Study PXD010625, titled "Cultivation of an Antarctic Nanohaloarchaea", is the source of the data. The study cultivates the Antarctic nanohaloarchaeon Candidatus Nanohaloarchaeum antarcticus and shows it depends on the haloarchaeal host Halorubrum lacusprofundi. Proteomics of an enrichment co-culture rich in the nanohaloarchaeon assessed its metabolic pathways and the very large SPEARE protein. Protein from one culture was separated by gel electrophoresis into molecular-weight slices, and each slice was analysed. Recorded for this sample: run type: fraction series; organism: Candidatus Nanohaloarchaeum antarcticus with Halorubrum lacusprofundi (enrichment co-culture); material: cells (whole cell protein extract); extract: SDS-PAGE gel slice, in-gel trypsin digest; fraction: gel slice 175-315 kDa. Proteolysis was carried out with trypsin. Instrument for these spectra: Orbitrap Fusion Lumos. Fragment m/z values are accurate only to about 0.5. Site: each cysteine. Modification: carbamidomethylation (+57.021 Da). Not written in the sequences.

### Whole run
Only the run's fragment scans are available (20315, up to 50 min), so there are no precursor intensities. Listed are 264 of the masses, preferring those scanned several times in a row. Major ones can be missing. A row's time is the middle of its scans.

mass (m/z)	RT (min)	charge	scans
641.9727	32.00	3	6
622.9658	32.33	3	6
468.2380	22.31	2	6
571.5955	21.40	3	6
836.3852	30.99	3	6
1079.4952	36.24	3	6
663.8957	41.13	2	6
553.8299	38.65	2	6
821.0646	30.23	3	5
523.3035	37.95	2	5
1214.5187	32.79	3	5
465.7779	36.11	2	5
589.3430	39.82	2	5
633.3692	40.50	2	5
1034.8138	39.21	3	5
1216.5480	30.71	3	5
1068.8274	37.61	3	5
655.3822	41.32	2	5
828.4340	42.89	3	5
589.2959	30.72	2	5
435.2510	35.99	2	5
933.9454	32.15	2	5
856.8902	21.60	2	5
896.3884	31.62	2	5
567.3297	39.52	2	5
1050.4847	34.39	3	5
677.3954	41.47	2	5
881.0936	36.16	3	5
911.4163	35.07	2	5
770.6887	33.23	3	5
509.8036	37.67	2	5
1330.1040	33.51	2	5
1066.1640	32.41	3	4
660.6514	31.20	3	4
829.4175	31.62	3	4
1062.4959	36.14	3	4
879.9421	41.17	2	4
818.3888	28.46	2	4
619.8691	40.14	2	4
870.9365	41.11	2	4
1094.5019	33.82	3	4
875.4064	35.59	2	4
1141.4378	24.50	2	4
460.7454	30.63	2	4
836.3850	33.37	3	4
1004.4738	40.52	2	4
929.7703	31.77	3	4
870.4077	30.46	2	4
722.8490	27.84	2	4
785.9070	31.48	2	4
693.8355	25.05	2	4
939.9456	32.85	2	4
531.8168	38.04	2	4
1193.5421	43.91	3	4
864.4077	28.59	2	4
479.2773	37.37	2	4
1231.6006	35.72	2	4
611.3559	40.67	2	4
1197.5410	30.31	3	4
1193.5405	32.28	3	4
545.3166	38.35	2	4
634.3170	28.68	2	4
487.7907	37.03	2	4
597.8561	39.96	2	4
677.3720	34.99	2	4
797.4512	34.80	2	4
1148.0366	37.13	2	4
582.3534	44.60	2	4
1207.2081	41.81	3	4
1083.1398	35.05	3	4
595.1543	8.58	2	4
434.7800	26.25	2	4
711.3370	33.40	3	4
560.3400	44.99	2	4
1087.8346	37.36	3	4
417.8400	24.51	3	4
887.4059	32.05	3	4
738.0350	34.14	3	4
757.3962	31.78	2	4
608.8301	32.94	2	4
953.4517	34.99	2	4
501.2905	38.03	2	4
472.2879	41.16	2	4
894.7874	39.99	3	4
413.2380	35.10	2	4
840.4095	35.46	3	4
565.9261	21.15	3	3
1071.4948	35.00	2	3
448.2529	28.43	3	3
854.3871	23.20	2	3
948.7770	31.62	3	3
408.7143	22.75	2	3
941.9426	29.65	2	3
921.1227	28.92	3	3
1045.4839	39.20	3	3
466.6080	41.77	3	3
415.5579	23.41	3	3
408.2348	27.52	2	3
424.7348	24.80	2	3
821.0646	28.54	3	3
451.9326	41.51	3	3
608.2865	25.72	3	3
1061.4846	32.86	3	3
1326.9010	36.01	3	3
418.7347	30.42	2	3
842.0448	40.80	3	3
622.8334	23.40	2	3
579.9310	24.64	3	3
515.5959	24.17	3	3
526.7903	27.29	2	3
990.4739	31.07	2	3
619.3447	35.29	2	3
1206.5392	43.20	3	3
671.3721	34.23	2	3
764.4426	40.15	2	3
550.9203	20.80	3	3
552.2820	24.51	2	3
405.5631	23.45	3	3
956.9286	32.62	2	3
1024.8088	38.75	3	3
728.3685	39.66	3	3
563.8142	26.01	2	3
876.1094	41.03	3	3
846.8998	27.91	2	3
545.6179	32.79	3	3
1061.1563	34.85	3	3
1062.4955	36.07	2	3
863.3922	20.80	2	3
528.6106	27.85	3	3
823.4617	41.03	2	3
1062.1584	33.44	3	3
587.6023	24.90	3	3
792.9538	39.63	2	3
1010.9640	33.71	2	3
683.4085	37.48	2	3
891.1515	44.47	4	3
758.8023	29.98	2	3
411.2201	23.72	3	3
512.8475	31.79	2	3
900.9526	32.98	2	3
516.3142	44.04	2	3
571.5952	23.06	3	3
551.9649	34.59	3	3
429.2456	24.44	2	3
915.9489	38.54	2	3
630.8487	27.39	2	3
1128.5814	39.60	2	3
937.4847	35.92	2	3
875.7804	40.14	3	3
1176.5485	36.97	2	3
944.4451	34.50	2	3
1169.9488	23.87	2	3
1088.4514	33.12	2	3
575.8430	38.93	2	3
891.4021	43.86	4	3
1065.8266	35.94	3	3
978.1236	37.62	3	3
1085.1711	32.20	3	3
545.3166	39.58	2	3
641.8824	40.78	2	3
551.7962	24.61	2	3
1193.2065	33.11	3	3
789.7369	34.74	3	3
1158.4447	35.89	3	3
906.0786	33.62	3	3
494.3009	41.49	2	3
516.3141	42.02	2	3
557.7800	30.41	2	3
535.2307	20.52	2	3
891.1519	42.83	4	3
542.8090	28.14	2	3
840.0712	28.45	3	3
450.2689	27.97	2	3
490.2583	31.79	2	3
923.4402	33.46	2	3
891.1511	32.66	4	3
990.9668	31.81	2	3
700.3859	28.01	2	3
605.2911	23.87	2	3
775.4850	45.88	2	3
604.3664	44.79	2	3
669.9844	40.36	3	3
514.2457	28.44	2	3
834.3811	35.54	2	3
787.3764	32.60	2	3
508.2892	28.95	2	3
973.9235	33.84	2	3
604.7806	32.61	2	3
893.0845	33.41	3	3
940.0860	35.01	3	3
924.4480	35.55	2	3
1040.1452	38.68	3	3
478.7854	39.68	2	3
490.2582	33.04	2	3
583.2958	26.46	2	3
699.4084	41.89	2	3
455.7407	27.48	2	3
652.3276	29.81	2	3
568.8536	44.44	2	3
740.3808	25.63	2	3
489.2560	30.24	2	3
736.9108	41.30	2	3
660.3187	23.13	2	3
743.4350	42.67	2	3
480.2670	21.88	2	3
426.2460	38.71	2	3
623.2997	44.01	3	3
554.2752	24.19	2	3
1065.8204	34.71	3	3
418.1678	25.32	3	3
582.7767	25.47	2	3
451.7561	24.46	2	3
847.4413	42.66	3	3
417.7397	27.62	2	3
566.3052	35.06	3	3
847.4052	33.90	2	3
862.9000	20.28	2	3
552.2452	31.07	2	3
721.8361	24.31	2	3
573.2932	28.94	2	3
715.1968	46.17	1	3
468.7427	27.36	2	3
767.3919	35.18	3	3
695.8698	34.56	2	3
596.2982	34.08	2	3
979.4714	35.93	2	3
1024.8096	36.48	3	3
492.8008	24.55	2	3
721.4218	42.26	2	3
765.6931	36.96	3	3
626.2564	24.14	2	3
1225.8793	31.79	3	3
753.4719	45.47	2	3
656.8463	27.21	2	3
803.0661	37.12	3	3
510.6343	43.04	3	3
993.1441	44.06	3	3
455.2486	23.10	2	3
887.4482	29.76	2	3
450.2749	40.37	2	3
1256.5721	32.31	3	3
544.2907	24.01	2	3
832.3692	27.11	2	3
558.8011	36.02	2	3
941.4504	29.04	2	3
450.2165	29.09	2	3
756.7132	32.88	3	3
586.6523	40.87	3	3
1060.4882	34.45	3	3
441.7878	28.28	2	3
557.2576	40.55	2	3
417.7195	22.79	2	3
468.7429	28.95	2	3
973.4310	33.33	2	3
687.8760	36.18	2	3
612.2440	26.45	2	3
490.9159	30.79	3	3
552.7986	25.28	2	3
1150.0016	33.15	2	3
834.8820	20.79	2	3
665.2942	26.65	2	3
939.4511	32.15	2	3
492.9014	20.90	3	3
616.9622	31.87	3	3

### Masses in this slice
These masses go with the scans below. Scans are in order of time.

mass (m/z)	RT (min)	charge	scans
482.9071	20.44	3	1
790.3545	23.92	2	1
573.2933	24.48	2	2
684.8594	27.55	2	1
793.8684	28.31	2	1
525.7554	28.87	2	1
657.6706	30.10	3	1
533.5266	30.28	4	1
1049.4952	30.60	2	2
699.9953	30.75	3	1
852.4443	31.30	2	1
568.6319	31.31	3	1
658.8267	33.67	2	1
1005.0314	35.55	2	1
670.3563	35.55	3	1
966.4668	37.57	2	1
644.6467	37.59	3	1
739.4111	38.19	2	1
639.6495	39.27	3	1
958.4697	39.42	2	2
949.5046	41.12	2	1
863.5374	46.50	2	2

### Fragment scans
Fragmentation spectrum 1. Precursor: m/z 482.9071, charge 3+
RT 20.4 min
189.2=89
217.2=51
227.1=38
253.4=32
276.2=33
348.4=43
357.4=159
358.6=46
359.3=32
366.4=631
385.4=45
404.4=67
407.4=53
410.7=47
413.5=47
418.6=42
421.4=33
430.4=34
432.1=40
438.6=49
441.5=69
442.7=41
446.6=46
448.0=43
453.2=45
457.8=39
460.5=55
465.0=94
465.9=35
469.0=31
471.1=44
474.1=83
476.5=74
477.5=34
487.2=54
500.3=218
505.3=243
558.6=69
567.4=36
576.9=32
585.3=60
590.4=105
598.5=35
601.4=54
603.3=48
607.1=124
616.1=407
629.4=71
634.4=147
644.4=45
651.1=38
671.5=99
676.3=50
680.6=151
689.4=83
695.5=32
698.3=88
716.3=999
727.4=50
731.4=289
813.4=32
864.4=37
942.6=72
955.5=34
Best match: SEDRLDPETKEK [99%]
Assignments:
189.2 → a2
217.2 → b2
276.2 → y2
357.4 → y6-18^2
366.4 → y6^2
404.4 → y3
407.4 → b7^2
505.3 → y4
601.4 → b5
616.1 → y10^2
634.4 → y5
671.5 → y11-18^2
680.6 → y11^2
698.3 → b6-18
716.3 → b6
731.4 → y6
813.4 → b7

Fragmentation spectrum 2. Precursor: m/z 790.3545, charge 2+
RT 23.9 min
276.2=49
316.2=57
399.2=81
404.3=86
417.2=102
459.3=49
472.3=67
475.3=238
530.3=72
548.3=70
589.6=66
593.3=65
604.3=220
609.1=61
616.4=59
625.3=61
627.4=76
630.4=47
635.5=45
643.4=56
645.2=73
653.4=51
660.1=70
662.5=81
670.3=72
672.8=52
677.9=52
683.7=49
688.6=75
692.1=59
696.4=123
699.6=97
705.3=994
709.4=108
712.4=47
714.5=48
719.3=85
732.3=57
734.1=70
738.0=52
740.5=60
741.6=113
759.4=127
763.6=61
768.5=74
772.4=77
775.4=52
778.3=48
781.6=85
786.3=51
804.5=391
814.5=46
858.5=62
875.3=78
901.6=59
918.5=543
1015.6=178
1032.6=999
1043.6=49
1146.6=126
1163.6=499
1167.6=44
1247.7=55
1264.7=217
Best match: ADETMNNVTEAQTR [99%]
Assignments:
276.2 → y2
316.2 → b3
399.2 → b4-18
404.3 → y3
417.2 → b4
475.3 → y4
530.3 → b5-18
548.3 → b5
604.3 → y5
705.3 → y6
759.4 → b7-17
781.6 → parent-18^2
804.5 → y7
858.5 → b8-17
875.3 → b8
901.6 → y8-17
918.5 → y8
1015.6 → y9-17
1032.6 → y9
1146.6 → y10-17
1163.6 → y10
1264.7 → y11

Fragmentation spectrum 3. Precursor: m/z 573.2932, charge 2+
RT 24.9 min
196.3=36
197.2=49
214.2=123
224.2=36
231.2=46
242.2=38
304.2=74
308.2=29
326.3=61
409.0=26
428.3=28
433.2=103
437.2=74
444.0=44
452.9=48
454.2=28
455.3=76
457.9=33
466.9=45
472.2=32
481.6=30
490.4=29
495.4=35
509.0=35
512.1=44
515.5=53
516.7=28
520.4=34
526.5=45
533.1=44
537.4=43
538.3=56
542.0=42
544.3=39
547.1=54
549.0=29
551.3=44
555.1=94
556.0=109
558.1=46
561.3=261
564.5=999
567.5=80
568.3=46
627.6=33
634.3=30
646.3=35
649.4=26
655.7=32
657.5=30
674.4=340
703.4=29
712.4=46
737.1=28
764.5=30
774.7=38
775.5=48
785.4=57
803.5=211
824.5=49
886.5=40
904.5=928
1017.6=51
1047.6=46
Best match: QITELQEER [99%]
Assignments:
214.2 → a2
224.2 → b2-18
242.2 → b2
304.2 → y2
326.3 → b3-17
433.2 → y3
454.2 → b4-18
455.3 → b4-17
472.2 → b4
544.3 → y4-17
561.3 → y4
564.5 → parent-18^2
674.4 → y5
785.4 → y6-18
803.5 → y6
824.5 → b7-18
886.5 → y7-18
904.5 → y7
1017.6 → y8

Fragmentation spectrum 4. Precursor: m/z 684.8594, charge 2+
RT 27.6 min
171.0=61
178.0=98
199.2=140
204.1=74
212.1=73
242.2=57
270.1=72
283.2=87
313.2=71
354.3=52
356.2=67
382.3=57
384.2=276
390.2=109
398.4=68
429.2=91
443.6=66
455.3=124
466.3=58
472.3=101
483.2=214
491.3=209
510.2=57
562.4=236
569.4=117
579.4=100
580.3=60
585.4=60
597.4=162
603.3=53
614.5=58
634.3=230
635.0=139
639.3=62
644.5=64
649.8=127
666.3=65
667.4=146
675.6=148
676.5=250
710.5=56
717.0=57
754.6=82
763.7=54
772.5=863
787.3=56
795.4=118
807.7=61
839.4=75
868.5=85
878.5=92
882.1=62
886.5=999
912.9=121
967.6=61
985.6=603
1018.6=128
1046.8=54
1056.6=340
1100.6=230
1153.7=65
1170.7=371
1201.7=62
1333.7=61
Best match: TPNAVNPLATGEGK [99%]
Assignments:
171.0 → a2
199.2 → b2
204.1 → y2
313.2 → b3
356.2 → a4
384.2 → b4
390.2 → y4
455.3 → a5
466.3 → b5-17
483.2 → b5
491.3 → y5
562.4 → y6
569.4 → a6
579.4 → b6-18
597.4 → b6
634.3 → y13^2
754.6 → y8-18
772.5 → y8
868.5 → y9-18
878.5 → b9
886.5 → y9
967.6 → y10-18
985.6 → y10
1018.6 → b11-18
1056.6 → y11
1153.7 → y12-17
1170.7 → y12

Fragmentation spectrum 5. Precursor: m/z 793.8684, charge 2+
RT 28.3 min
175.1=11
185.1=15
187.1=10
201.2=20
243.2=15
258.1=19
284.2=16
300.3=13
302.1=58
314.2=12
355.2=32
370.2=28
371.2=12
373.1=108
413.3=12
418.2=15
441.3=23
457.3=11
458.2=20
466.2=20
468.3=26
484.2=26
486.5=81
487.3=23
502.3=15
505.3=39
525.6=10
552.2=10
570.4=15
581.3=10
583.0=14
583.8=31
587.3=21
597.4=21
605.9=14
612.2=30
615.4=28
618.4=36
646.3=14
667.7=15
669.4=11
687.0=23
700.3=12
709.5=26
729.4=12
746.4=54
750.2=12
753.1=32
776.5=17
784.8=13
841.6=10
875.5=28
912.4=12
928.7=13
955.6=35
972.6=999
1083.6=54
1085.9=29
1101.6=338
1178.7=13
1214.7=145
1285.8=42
Best match: DGEALEPEQLSGGER [99%]
Assignments:
302.1 → b3
355.2 → b4-18
373.1 → b4
468.3 → b5-18
486.5 → b5
505.3 → y5
587.3 → a6
597.4 → b6-18
615.4 → b6
618.4 → y6
746.4 → y7
875.5 → y8
955.6 → y9-17
972.6 → y9
1083.6 → y10-18
1101.6 → y10
1214.7 → y11
1285.8 → y12

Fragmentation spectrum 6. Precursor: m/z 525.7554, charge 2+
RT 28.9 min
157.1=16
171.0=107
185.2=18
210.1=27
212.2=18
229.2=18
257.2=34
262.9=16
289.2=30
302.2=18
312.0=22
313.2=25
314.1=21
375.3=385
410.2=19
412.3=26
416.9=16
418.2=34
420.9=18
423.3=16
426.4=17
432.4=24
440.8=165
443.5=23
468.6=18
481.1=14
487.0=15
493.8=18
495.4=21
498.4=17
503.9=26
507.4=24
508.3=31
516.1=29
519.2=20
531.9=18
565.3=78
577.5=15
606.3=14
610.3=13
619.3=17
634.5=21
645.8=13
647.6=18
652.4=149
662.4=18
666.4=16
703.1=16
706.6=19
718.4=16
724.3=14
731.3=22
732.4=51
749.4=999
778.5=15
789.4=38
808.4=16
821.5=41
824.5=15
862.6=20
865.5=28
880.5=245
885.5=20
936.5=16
Best match: AVMPSFENR [99%]
Assignments:
171.0 → b2
289.2 → y2
375.3 → y6^2
418.2 → y3
440.8 → y7^2
565.3 → y4
652.4 → y5
731.3 → y6-18
732.4 → y6-17
749.4 → y6
862.6 → y7-18
880.5 → y7

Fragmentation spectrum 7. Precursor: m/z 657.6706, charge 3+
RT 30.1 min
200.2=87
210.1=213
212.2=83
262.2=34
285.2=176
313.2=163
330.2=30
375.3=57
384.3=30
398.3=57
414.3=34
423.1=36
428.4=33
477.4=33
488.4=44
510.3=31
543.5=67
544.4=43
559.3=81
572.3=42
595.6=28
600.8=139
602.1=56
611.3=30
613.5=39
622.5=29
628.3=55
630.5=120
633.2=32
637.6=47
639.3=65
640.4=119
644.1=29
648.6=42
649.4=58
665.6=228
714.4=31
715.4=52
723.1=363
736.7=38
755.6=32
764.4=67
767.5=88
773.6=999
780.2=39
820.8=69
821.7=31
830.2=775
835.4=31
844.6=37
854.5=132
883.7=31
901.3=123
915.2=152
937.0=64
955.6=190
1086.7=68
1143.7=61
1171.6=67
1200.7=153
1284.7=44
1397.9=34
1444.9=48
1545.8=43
Best match: AAGIITDEGGMTSHAAIISR [99%]
Assignments:
200.2 → b3
262.2 → y2
285.2 → a4
313.2 → b4
375.3 → y3
384.3 → y7^2
398.3 → a5
488.4 → y4
559.3 → b12^2 or y5
572.3 → y11^2
600.8 → y12^2
613.5 → y6-17
630.5 → y6
665.6 → y13^2
723.1 → y14^2
764.4 → y15-18^2
767.5 → y7
773.6 → y15^2
830.2 → y16^2
854.5 → y8
915.2 → y18^2
955.6 → y9
1086.7 → y10
1143.7 → y11
1200.7 → y12
1444.9 → y14
1545.8 → y15

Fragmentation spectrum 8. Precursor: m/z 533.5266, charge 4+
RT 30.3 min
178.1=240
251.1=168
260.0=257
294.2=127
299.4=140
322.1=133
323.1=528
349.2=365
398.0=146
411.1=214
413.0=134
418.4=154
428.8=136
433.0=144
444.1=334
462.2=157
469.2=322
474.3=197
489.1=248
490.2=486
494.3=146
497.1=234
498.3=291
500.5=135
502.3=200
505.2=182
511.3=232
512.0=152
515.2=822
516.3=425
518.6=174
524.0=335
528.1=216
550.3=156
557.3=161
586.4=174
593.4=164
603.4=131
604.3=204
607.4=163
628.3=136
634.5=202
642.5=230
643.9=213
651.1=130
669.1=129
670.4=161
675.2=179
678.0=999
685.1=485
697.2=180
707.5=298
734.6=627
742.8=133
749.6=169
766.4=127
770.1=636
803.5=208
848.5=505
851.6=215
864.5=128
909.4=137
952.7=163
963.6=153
Best match: EAIDYALANDRDSVTLVHK isolated at M+1 [99%]
Assignments:
299.4 → y5^2
490.2 → y13^3
528.1 → y9^2
642.5 → y11^2
678.0 → y12^2
734.6 → y13^2
770.1 → y14^2
851.6 → y15^2

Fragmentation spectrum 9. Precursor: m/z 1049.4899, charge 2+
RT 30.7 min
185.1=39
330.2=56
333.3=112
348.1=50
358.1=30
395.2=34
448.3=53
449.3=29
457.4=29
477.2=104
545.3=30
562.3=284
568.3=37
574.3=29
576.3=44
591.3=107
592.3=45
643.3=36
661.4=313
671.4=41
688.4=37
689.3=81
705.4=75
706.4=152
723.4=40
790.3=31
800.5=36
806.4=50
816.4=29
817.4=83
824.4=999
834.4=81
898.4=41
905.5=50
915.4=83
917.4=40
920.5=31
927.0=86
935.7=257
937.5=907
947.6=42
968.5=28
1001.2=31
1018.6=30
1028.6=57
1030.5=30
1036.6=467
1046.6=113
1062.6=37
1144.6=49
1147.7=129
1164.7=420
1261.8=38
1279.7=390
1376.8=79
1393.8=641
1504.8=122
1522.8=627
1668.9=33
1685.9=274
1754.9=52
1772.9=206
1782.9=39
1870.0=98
Best match: IDPSYENDQVIYVNDASR [99%]
Assignments:
333.3 → y3
395.2 → b4-18
448.3 → y4
545.3 → y5-17
562.3 → y5
576.3 → b5
661.4 → y6
705.4 → b6
806.4 → y7-18
824.4 → y7
834.4 → y14-18^2
917.4 → b8-17
920.5 → y8-17
935.7 → y16^2
937.5 → y8
1018.6 → y9-18
1036.6 → y9
1062.6 → b9
1144.6 → b10-17
1147.7 → y10-17
1164.7 → y10
1279.7 → y11
1376.8 → y12-17
1393.8 → y12
1504.8 → y13-18
1522.8 → y13
1668.9 → y14-17
1685.9 → y14
1754.9 → y15-18
1772.9 → y15
1870.0 → y16

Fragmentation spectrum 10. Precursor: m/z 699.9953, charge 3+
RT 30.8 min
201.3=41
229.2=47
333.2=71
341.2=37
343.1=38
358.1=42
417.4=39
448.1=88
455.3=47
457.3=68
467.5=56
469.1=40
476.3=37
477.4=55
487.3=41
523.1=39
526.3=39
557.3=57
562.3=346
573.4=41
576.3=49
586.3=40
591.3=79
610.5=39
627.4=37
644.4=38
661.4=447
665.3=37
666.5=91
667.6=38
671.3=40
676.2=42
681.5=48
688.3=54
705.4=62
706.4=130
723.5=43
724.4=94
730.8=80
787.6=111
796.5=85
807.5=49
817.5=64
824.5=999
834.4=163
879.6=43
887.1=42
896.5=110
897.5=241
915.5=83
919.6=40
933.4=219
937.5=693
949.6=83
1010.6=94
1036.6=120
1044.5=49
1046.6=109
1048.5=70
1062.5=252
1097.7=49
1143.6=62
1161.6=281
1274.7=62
The same neutral mass as scan 9, at another charge and at about the same time. Shared peaks include that scan's b9, y3, y4, y5, y6, y7, y8 and y9.
Best match: IDPSYENDQVIYVNDASR [99%]
Assignments:
229.2 → b2
333.2 → y3
448.1 → y4
562.3 → y5
576.3 → b5
644.4 → y6-17
661.4 → y6
705.4 → b6
824.5 → y7
834.4 → y14-18^2
887.1 → y15^2
937.5 → y8
1036.6 → y9
1044.5 → b9-18
1062.5 → b9
1143.6 → b10-18
1161.6 → b10
1274.7 → b11

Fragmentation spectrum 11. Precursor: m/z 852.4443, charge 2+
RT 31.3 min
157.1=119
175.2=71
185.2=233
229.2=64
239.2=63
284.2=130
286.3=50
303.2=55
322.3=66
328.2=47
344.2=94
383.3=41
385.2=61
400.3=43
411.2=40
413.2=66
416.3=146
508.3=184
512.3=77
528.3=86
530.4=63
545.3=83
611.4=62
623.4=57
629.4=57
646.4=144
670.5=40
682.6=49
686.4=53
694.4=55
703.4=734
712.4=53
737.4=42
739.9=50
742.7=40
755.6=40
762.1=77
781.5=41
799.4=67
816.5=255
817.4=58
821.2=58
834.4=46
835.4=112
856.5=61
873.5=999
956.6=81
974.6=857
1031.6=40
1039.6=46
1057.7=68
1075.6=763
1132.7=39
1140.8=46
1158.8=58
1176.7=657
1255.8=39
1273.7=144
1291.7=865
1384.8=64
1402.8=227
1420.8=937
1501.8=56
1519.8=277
Best match: ALVEDTTTGLGTELQR [99%]
Assignments:
157.1 → y1-18 or a2
175.2 → y1
185.2 → b2
284.2 → b3
286.3 → y2-17
303.2 → y2
385.2 → a4
413.2 → b4
416.3 → y3
528.3 → b5
545.3 → y4
611.4 → b6-18
646.4 → y5
686.4 → y6-17
703.4 → y6
712.4 → b7-18
799.4 → y7-17
816.5 → y7
817.4 → y7 iso1
856.5 → y8-17
873.5 → y8
956.6 → y9-18
974.6 → y9
1057.7 → y10-18
1075.6 → y10
1158.8 → y11-18
1176.7 → y11
1273.7 → y12-18
1291.7 → y12
1402.8 → y13-18
1420.8 → y13
1519.8 → y14

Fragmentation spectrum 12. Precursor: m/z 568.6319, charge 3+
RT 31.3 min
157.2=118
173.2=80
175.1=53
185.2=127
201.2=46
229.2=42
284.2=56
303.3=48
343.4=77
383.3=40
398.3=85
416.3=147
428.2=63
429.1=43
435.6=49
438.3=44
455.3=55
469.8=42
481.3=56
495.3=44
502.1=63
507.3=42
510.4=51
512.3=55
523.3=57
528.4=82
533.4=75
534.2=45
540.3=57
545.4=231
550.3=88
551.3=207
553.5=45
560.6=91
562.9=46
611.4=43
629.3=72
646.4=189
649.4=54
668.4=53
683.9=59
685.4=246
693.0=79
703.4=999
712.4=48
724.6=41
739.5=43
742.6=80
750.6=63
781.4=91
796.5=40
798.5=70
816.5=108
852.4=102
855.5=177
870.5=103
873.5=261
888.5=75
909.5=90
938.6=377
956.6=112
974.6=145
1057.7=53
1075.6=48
Same neutral mass as scan 11, in a different charge state and at about the same time. The peaks in common include scan 11's y3, y4, y5, y6, y7, y8, y9 and y10.
Best match: ALVEDTTTGLGTELQR [99%]
Assignments:
157.2 → a2 or y1-18
175.1 → y1
185.2 → b2
284.2 → b3
303.3 → y2
398.3 → y3-18
416.3 → y3
510.4 → b5-18
528.4 → b5
545.4 → y4
611.4 → b6-18
646.4 → y5
685.4 → y6-18
703.4 → y6
712.4 → b7-18
798.5 → y7-18
816.5 → y7
855.5 → y8-18
870.5 → b9-18
873.5 → y8
888.5 → b9
956.6 → y9-18
974.6 → y9
1057.7 → y10-18
1075.6 → y10

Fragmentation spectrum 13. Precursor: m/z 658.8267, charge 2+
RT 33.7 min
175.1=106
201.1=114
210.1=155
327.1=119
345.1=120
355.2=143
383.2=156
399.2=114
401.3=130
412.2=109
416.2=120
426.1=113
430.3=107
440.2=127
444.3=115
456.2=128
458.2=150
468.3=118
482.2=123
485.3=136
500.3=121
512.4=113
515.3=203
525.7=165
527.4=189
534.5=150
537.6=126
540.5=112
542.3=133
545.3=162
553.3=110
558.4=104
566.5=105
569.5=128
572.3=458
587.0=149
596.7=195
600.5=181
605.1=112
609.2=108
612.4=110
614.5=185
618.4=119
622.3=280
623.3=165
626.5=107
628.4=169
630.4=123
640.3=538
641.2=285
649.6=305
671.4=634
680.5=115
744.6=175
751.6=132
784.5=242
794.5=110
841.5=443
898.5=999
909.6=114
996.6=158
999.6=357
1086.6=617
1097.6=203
Best match: ETSTGGIVSYFR [99%]
Assignments:
175.1 → y1
401.3 → b4-18
458.2 → b5-18
468.3 → y3-17
485.3 → y3
500.3 → y9^2
515.3 → b6-18
572.3 → y4
628.4 → b7-18
649.6 → parent-18^2
671.4 → y5
784.5 → y6
841.5 → y7
898.5 → y8
999.6 → y9
1086.6 → y10

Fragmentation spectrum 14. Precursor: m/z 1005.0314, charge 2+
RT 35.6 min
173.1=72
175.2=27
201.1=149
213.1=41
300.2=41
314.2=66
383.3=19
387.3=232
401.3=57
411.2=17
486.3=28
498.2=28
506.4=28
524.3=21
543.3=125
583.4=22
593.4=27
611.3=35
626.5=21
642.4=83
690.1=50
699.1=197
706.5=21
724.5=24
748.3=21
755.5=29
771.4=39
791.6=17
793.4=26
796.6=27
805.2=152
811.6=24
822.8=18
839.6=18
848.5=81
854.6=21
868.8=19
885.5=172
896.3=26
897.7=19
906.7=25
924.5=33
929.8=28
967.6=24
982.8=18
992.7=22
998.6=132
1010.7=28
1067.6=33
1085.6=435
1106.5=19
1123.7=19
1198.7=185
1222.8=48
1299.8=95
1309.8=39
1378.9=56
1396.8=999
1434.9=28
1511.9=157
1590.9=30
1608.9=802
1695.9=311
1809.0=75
Best match: TVISPDPTLSLNEVGVPDR [99%]
Assignments:
173.1 → a2
175.2 → y1
201.1 → b2
314.2 → b3
383.3 → b4-18
387.3 → y3
401.3 → b4
486.3 → y4
498.2 → b5
543.3 → y5
642.4 → y6
690.1 → y13-18^2
699.1 → y13^2
771.4 → y7
793.4 → b8-18
805.2 → y15^2
811.6 → b8
848.5 → y16^2
885.5 → y8
906.7 → b9-18
924.5 → b9
998.6 → y9
1067.6 → y10-18
1085.6 → y10
1198.7 → y11
1299.8 → y12
1378.9 → y13-18
1396.8 → y13
1511.9 → y14
1590.9 → y15-18
1608.9 → y15
1695.9 → y16
1809.0 → y17

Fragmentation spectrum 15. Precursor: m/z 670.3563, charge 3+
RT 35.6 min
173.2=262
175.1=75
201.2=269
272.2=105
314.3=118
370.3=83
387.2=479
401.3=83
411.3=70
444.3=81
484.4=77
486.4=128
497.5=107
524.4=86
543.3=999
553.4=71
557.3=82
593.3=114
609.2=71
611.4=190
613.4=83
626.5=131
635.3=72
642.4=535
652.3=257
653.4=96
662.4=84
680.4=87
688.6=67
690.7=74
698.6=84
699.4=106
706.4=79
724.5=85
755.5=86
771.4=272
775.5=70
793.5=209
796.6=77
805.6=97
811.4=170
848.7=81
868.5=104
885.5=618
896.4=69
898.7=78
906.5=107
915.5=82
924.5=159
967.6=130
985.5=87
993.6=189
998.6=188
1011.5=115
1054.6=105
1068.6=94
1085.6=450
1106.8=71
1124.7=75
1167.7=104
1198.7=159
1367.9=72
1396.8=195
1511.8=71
The same neutral mass as scan 14, at another charge and at about the same time. Shared peaks include that scan's y7, y8, y9, y10, y11, y13, y14 and y16^2.
Best match: TVISPDPTLSLNEVGVPDR [99%]
Assignments:
173.2 → a2
175.1 → y1
201.2 → b2
272.2 → y2-18 or y5^2
314.3 → b3
370.3 → y3-17
387.2 → y3
401.3 → b4
486.4 → y4
497.5 → b10-18^2
543.3 → y5
613.4 → b6
642.4 → y6
771.4 → y7
793.5 → b8-18
811.4 → b8
848.7 → y16^2
868.5 → y8-17
885.5 → y8
924.5 → b9
993.6 → b10-18
998.6 → y9
1011.5 → b10
1068.6 → y10-17
1085.6 → y10
1106.8 → b11-18
1124.7 → b11
1198.7 → y11
1367.9 → b13
1396.8 → y13
1511.8 → y14

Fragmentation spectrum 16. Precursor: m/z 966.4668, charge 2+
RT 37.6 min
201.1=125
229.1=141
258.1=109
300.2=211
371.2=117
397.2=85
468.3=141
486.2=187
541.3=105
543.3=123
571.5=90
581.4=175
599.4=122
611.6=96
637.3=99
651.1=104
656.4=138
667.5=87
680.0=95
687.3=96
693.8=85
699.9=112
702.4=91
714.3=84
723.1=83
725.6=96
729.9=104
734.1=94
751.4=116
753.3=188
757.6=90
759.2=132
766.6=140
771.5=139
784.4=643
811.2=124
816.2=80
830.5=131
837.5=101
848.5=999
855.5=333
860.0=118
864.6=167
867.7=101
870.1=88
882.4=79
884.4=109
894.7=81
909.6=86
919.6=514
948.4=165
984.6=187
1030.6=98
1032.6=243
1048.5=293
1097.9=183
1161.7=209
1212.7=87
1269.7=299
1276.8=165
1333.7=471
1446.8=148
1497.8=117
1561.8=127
Best match: DLAADLGDLEAPGLEM[Oxidation]GTK [99%]
Assignments:
201.1 → a2
229.1 → b2
300.2 → b3
371.2 → b4
468.3 → b5-18
486.2 → b5
571.5 → a6
581.4 → y5 or b6-18
599.4 → b6
656.4 → b7
667.5 → y13^2
751.4 → y7
753.3 → b8-18
771.5 → b8
830.5 → y8-18
848.5 → y8
884.4 → b9
919.6 → y9
1030.6 → y10-18
1048.5 → y10
1161.7 → y11
1276.8 → y12
1333.7 → y13
1446.8 → y14
1561.8 → y15

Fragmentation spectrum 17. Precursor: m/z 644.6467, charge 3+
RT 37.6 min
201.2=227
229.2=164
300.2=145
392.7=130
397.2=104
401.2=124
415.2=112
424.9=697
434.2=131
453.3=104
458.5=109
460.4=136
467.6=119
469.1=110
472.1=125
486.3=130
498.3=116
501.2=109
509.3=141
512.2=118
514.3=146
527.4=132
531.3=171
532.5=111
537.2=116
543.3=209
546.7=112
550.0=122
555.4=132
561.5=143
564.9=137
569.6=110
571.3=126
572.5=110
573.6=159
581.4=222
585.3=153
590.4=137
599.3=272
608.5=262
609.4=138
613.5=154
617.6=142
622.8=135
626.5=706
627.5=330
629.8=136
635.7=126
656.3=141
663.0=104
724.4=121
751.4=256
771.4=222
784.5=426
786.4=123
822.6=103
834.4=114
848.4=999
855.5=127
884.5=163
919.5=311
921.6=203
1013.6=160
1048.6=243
Same neutral mass as scan 16, at another charge and at about the same time. The peaks in common include scan 16's b5, b7, b8, b9, y7, y8, y9 and y10.
Best match: DLAADLGDLEAPGLEM[Oxidation]GTK [98%]
Assignments:
201.2 → a2
229.2 → b2
300.2 → b3
424.9 → y8^2
460.4 → y9^2
486.3 → b5
571.3 → a6
656.3 → b7
751.4 → y7
771.4 → b8
848.4 → y8
884.5 → b9
919.5 → y9
1013.6 → b10
1048.6 → y10

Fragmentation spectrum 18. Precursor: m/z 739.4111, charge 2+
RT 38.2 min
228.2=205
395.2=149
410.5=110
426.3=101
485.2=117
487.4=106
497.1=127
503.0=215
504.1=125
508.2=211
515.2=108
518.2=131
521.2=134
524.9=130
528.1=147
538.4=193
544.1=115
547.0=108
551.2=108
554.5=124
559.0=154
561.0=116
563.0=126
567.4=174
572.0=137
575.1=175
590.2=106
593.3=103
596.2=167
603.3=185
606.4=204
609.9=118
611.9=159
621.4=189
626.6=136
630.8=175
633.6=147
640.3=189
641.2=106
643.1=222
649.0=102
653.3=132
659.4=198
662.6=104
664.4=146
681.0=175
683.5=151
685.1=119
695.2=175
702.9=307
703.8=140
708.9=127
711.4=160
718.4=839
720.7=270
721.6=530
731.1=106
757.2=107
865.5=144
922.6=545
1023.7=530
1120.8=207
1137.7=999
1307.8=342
Best match: AVGLNTGFPLIGYR [99%]
Assignments:
228.2 → b3
395.2 → y3
508.2 → y4
538.4 → b6-18
621.4 → y5
718.4 → y6
865.5 → y7
922.6 → y8
1023.7 → y9
1137.7 → y10
1307.8 → y12

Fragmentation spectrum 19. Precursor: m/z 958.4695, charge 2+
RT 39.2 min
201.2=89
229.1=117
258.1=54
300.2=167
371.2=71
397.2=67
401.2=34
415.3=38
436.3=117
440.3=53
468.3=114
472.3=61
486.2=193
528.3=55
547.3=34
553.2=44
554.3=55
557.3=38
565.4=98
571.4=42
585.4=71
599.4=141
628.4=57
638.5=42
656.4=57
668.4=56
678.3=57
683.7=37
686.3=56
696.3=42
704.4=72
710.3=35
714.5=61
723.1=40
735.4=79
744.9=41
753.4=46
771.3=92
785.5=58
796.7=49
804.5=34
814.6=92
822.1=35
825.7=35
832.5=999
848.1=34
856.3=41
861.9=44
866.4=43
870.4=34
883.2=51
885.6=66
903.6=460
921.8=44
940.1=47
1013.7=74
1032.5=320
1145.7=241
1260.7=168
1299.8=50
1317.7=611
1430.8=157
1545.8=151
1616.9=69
Compared with scan 17, this peptide measures about 15.99 Da lighter. Shared peaks include scan 17's b2, b3, b5, b7, b8 and b10. Shifted by that mass: that scan's y7 to 735.4, y8 to 832.5, y9 to 903.6, y10 to 1032.5.
Best match: DLAADLGDLEAPGLEMGTK [99%]
Assignments:
201.2 → a2
229.1 → b2
300.2 → b3
371.2 → b4
436.3 → y4
468.3 → b5-18
486.2 → b5
547.3 → y5-18
565.4 → y5
571.4 → a6
599.4 → b6
628.4 → a7
638.5 → b7-18
656.4 → b7
678.3 → y6
735.4 → y7
753.4 → b8-18
771.3 → b8
814.6 → y8-18
832.5 → y8
866.4 → b9-18
903.6 → y9
1013.7 → b10
1032.5 → y10
1145.7 → y11
1260.7 → y12
1299.8 → y13-18
1317.7 → y13
1430.8 → y14
1545.8 → y15
1616.9 → y16

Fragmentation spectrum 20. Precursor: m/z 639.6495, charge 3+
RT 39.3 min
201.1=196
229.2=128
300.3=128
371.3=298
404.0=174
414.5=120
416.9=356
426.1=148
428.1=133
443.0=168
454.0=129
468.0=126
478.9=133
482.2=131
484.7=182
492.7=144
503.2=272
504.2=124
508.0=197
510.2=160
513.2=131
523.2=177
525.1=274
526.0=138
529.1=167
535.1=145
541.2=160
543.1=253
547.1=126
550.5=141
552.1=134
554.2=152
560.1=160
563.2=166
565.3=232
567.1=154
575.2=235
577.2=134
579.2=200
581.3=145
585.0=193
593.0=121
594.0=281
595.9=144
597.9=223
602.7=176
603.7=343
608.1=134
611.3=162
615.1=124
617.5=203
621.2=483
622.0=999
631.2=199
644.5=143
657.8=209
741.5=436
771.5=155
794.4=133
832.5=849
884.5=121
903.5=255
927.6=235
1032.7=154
Best match: DLAADLGDLEAPGLEMGTK isolated at M+1 [99%]
Assignments:
201.1 → a2
229.2 → b2
300.3 → b3
371.3 → b4
416.9 → y8^2
443.0 → b9^2
543.1 → b11^2
565.3 → y5
581.3 → b6-18
622.0 → y12-18^2
631.2 → y12^2
771.5 → b8
832.5 → y8
884.5 → b9
903.5 → y9
1032.7 → y10

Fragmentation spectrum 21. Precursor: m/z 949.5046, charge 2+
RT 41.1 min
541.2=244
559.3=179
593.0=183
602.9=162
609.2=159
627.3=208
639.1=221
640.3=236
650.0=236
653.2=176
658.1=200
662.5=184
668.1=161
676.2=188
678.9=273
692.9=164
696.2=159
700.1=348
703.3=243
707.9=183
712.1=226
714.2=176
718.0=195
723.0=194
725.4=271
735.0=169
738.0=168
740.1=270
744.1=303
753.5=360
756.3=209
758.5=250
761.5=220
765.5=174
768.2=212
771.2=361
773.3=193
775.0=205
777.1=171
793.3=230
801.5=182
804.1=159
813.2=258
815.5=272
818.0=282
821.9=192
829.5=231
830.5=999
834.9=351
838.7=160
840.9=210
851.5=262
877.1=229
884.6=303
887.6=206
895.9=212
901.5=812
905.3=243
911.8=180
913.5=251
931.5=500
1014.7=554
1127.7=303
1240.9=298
Best match: EGWADVLLLAPATANTAGK [90%]
Assignments:
541.2 → b5-18
559.3 → b5
662.5 → y7
753.5 → b7-18
830.5 → y9
884.6 → b8
901.5 → y10
1014.7 → y11
1127.7 → y12
1240.9 → y13

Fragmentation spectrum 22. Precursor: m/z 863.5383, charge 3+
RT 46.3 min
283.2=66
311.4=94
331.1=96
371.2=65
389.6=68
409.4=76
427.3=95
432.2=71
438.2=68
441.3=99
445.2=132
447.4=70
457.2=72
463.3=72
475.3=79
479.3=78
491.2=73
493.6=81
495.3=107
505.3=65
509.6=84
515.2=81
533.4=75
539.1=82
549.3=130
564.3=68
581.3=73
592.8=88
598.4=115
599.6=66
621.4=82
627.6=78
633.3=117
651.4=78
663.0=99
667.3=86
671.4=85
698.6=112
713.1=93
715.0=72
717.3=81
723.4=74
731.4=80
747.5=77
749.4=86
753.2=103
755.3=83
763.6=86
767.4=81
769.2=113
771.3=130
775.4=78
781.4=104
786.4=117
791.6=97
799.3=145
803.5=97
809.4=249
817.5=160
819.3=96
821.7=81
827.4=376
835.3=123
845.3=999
Best match: none found

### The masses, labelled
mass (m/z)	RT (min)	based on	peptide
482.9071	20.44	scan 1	SEDRLDPETKEK
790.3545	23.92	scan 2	ADETMNNVTEAQTR
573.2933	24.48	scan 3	QITELQEER
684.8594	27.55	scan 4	TPNAVNPLATGEGK
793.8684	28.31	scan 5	DGEALEPEQLSGGER
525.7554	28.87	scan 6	AVMPSFENR
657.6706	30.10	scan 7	AAGIITDEGGMTSHAAIISR
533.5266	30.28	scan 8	EAIDYALANDRDSVTLVHK isolated at M+1
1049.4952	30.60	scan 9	IDPSYENDQVIYVNDASR
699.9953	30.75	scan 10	IDPSYENDQVIYVNDASR
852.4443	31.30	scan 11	ALVEDTTTGLGTELQR
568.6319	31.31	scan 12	ALVEDTTTGLGTELQR
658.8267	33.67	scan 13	ETSTGGIVSYFR
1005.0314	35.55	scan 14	TVISPDPTLSLNEVGVPDR
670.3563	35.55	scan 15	TVISPDPTLSLNEVGVPDR
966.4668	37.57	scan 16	DLAADLGDLEAPGLEM[Oxidation]GTK
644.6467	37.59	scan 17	DLAADLGDLEAPGLEM[Oxidation]GTK
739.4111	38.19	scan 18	AVGLNTGFPLIGYR
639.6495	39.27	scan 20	DLAADLGDLEAPGLEMGTK isolated at M+1
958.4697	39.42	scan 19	DLAADLGDLEAPGLEMGTK
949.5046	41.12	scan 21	EGWADVLLLAPATANTAGK
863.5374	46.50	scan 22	unknown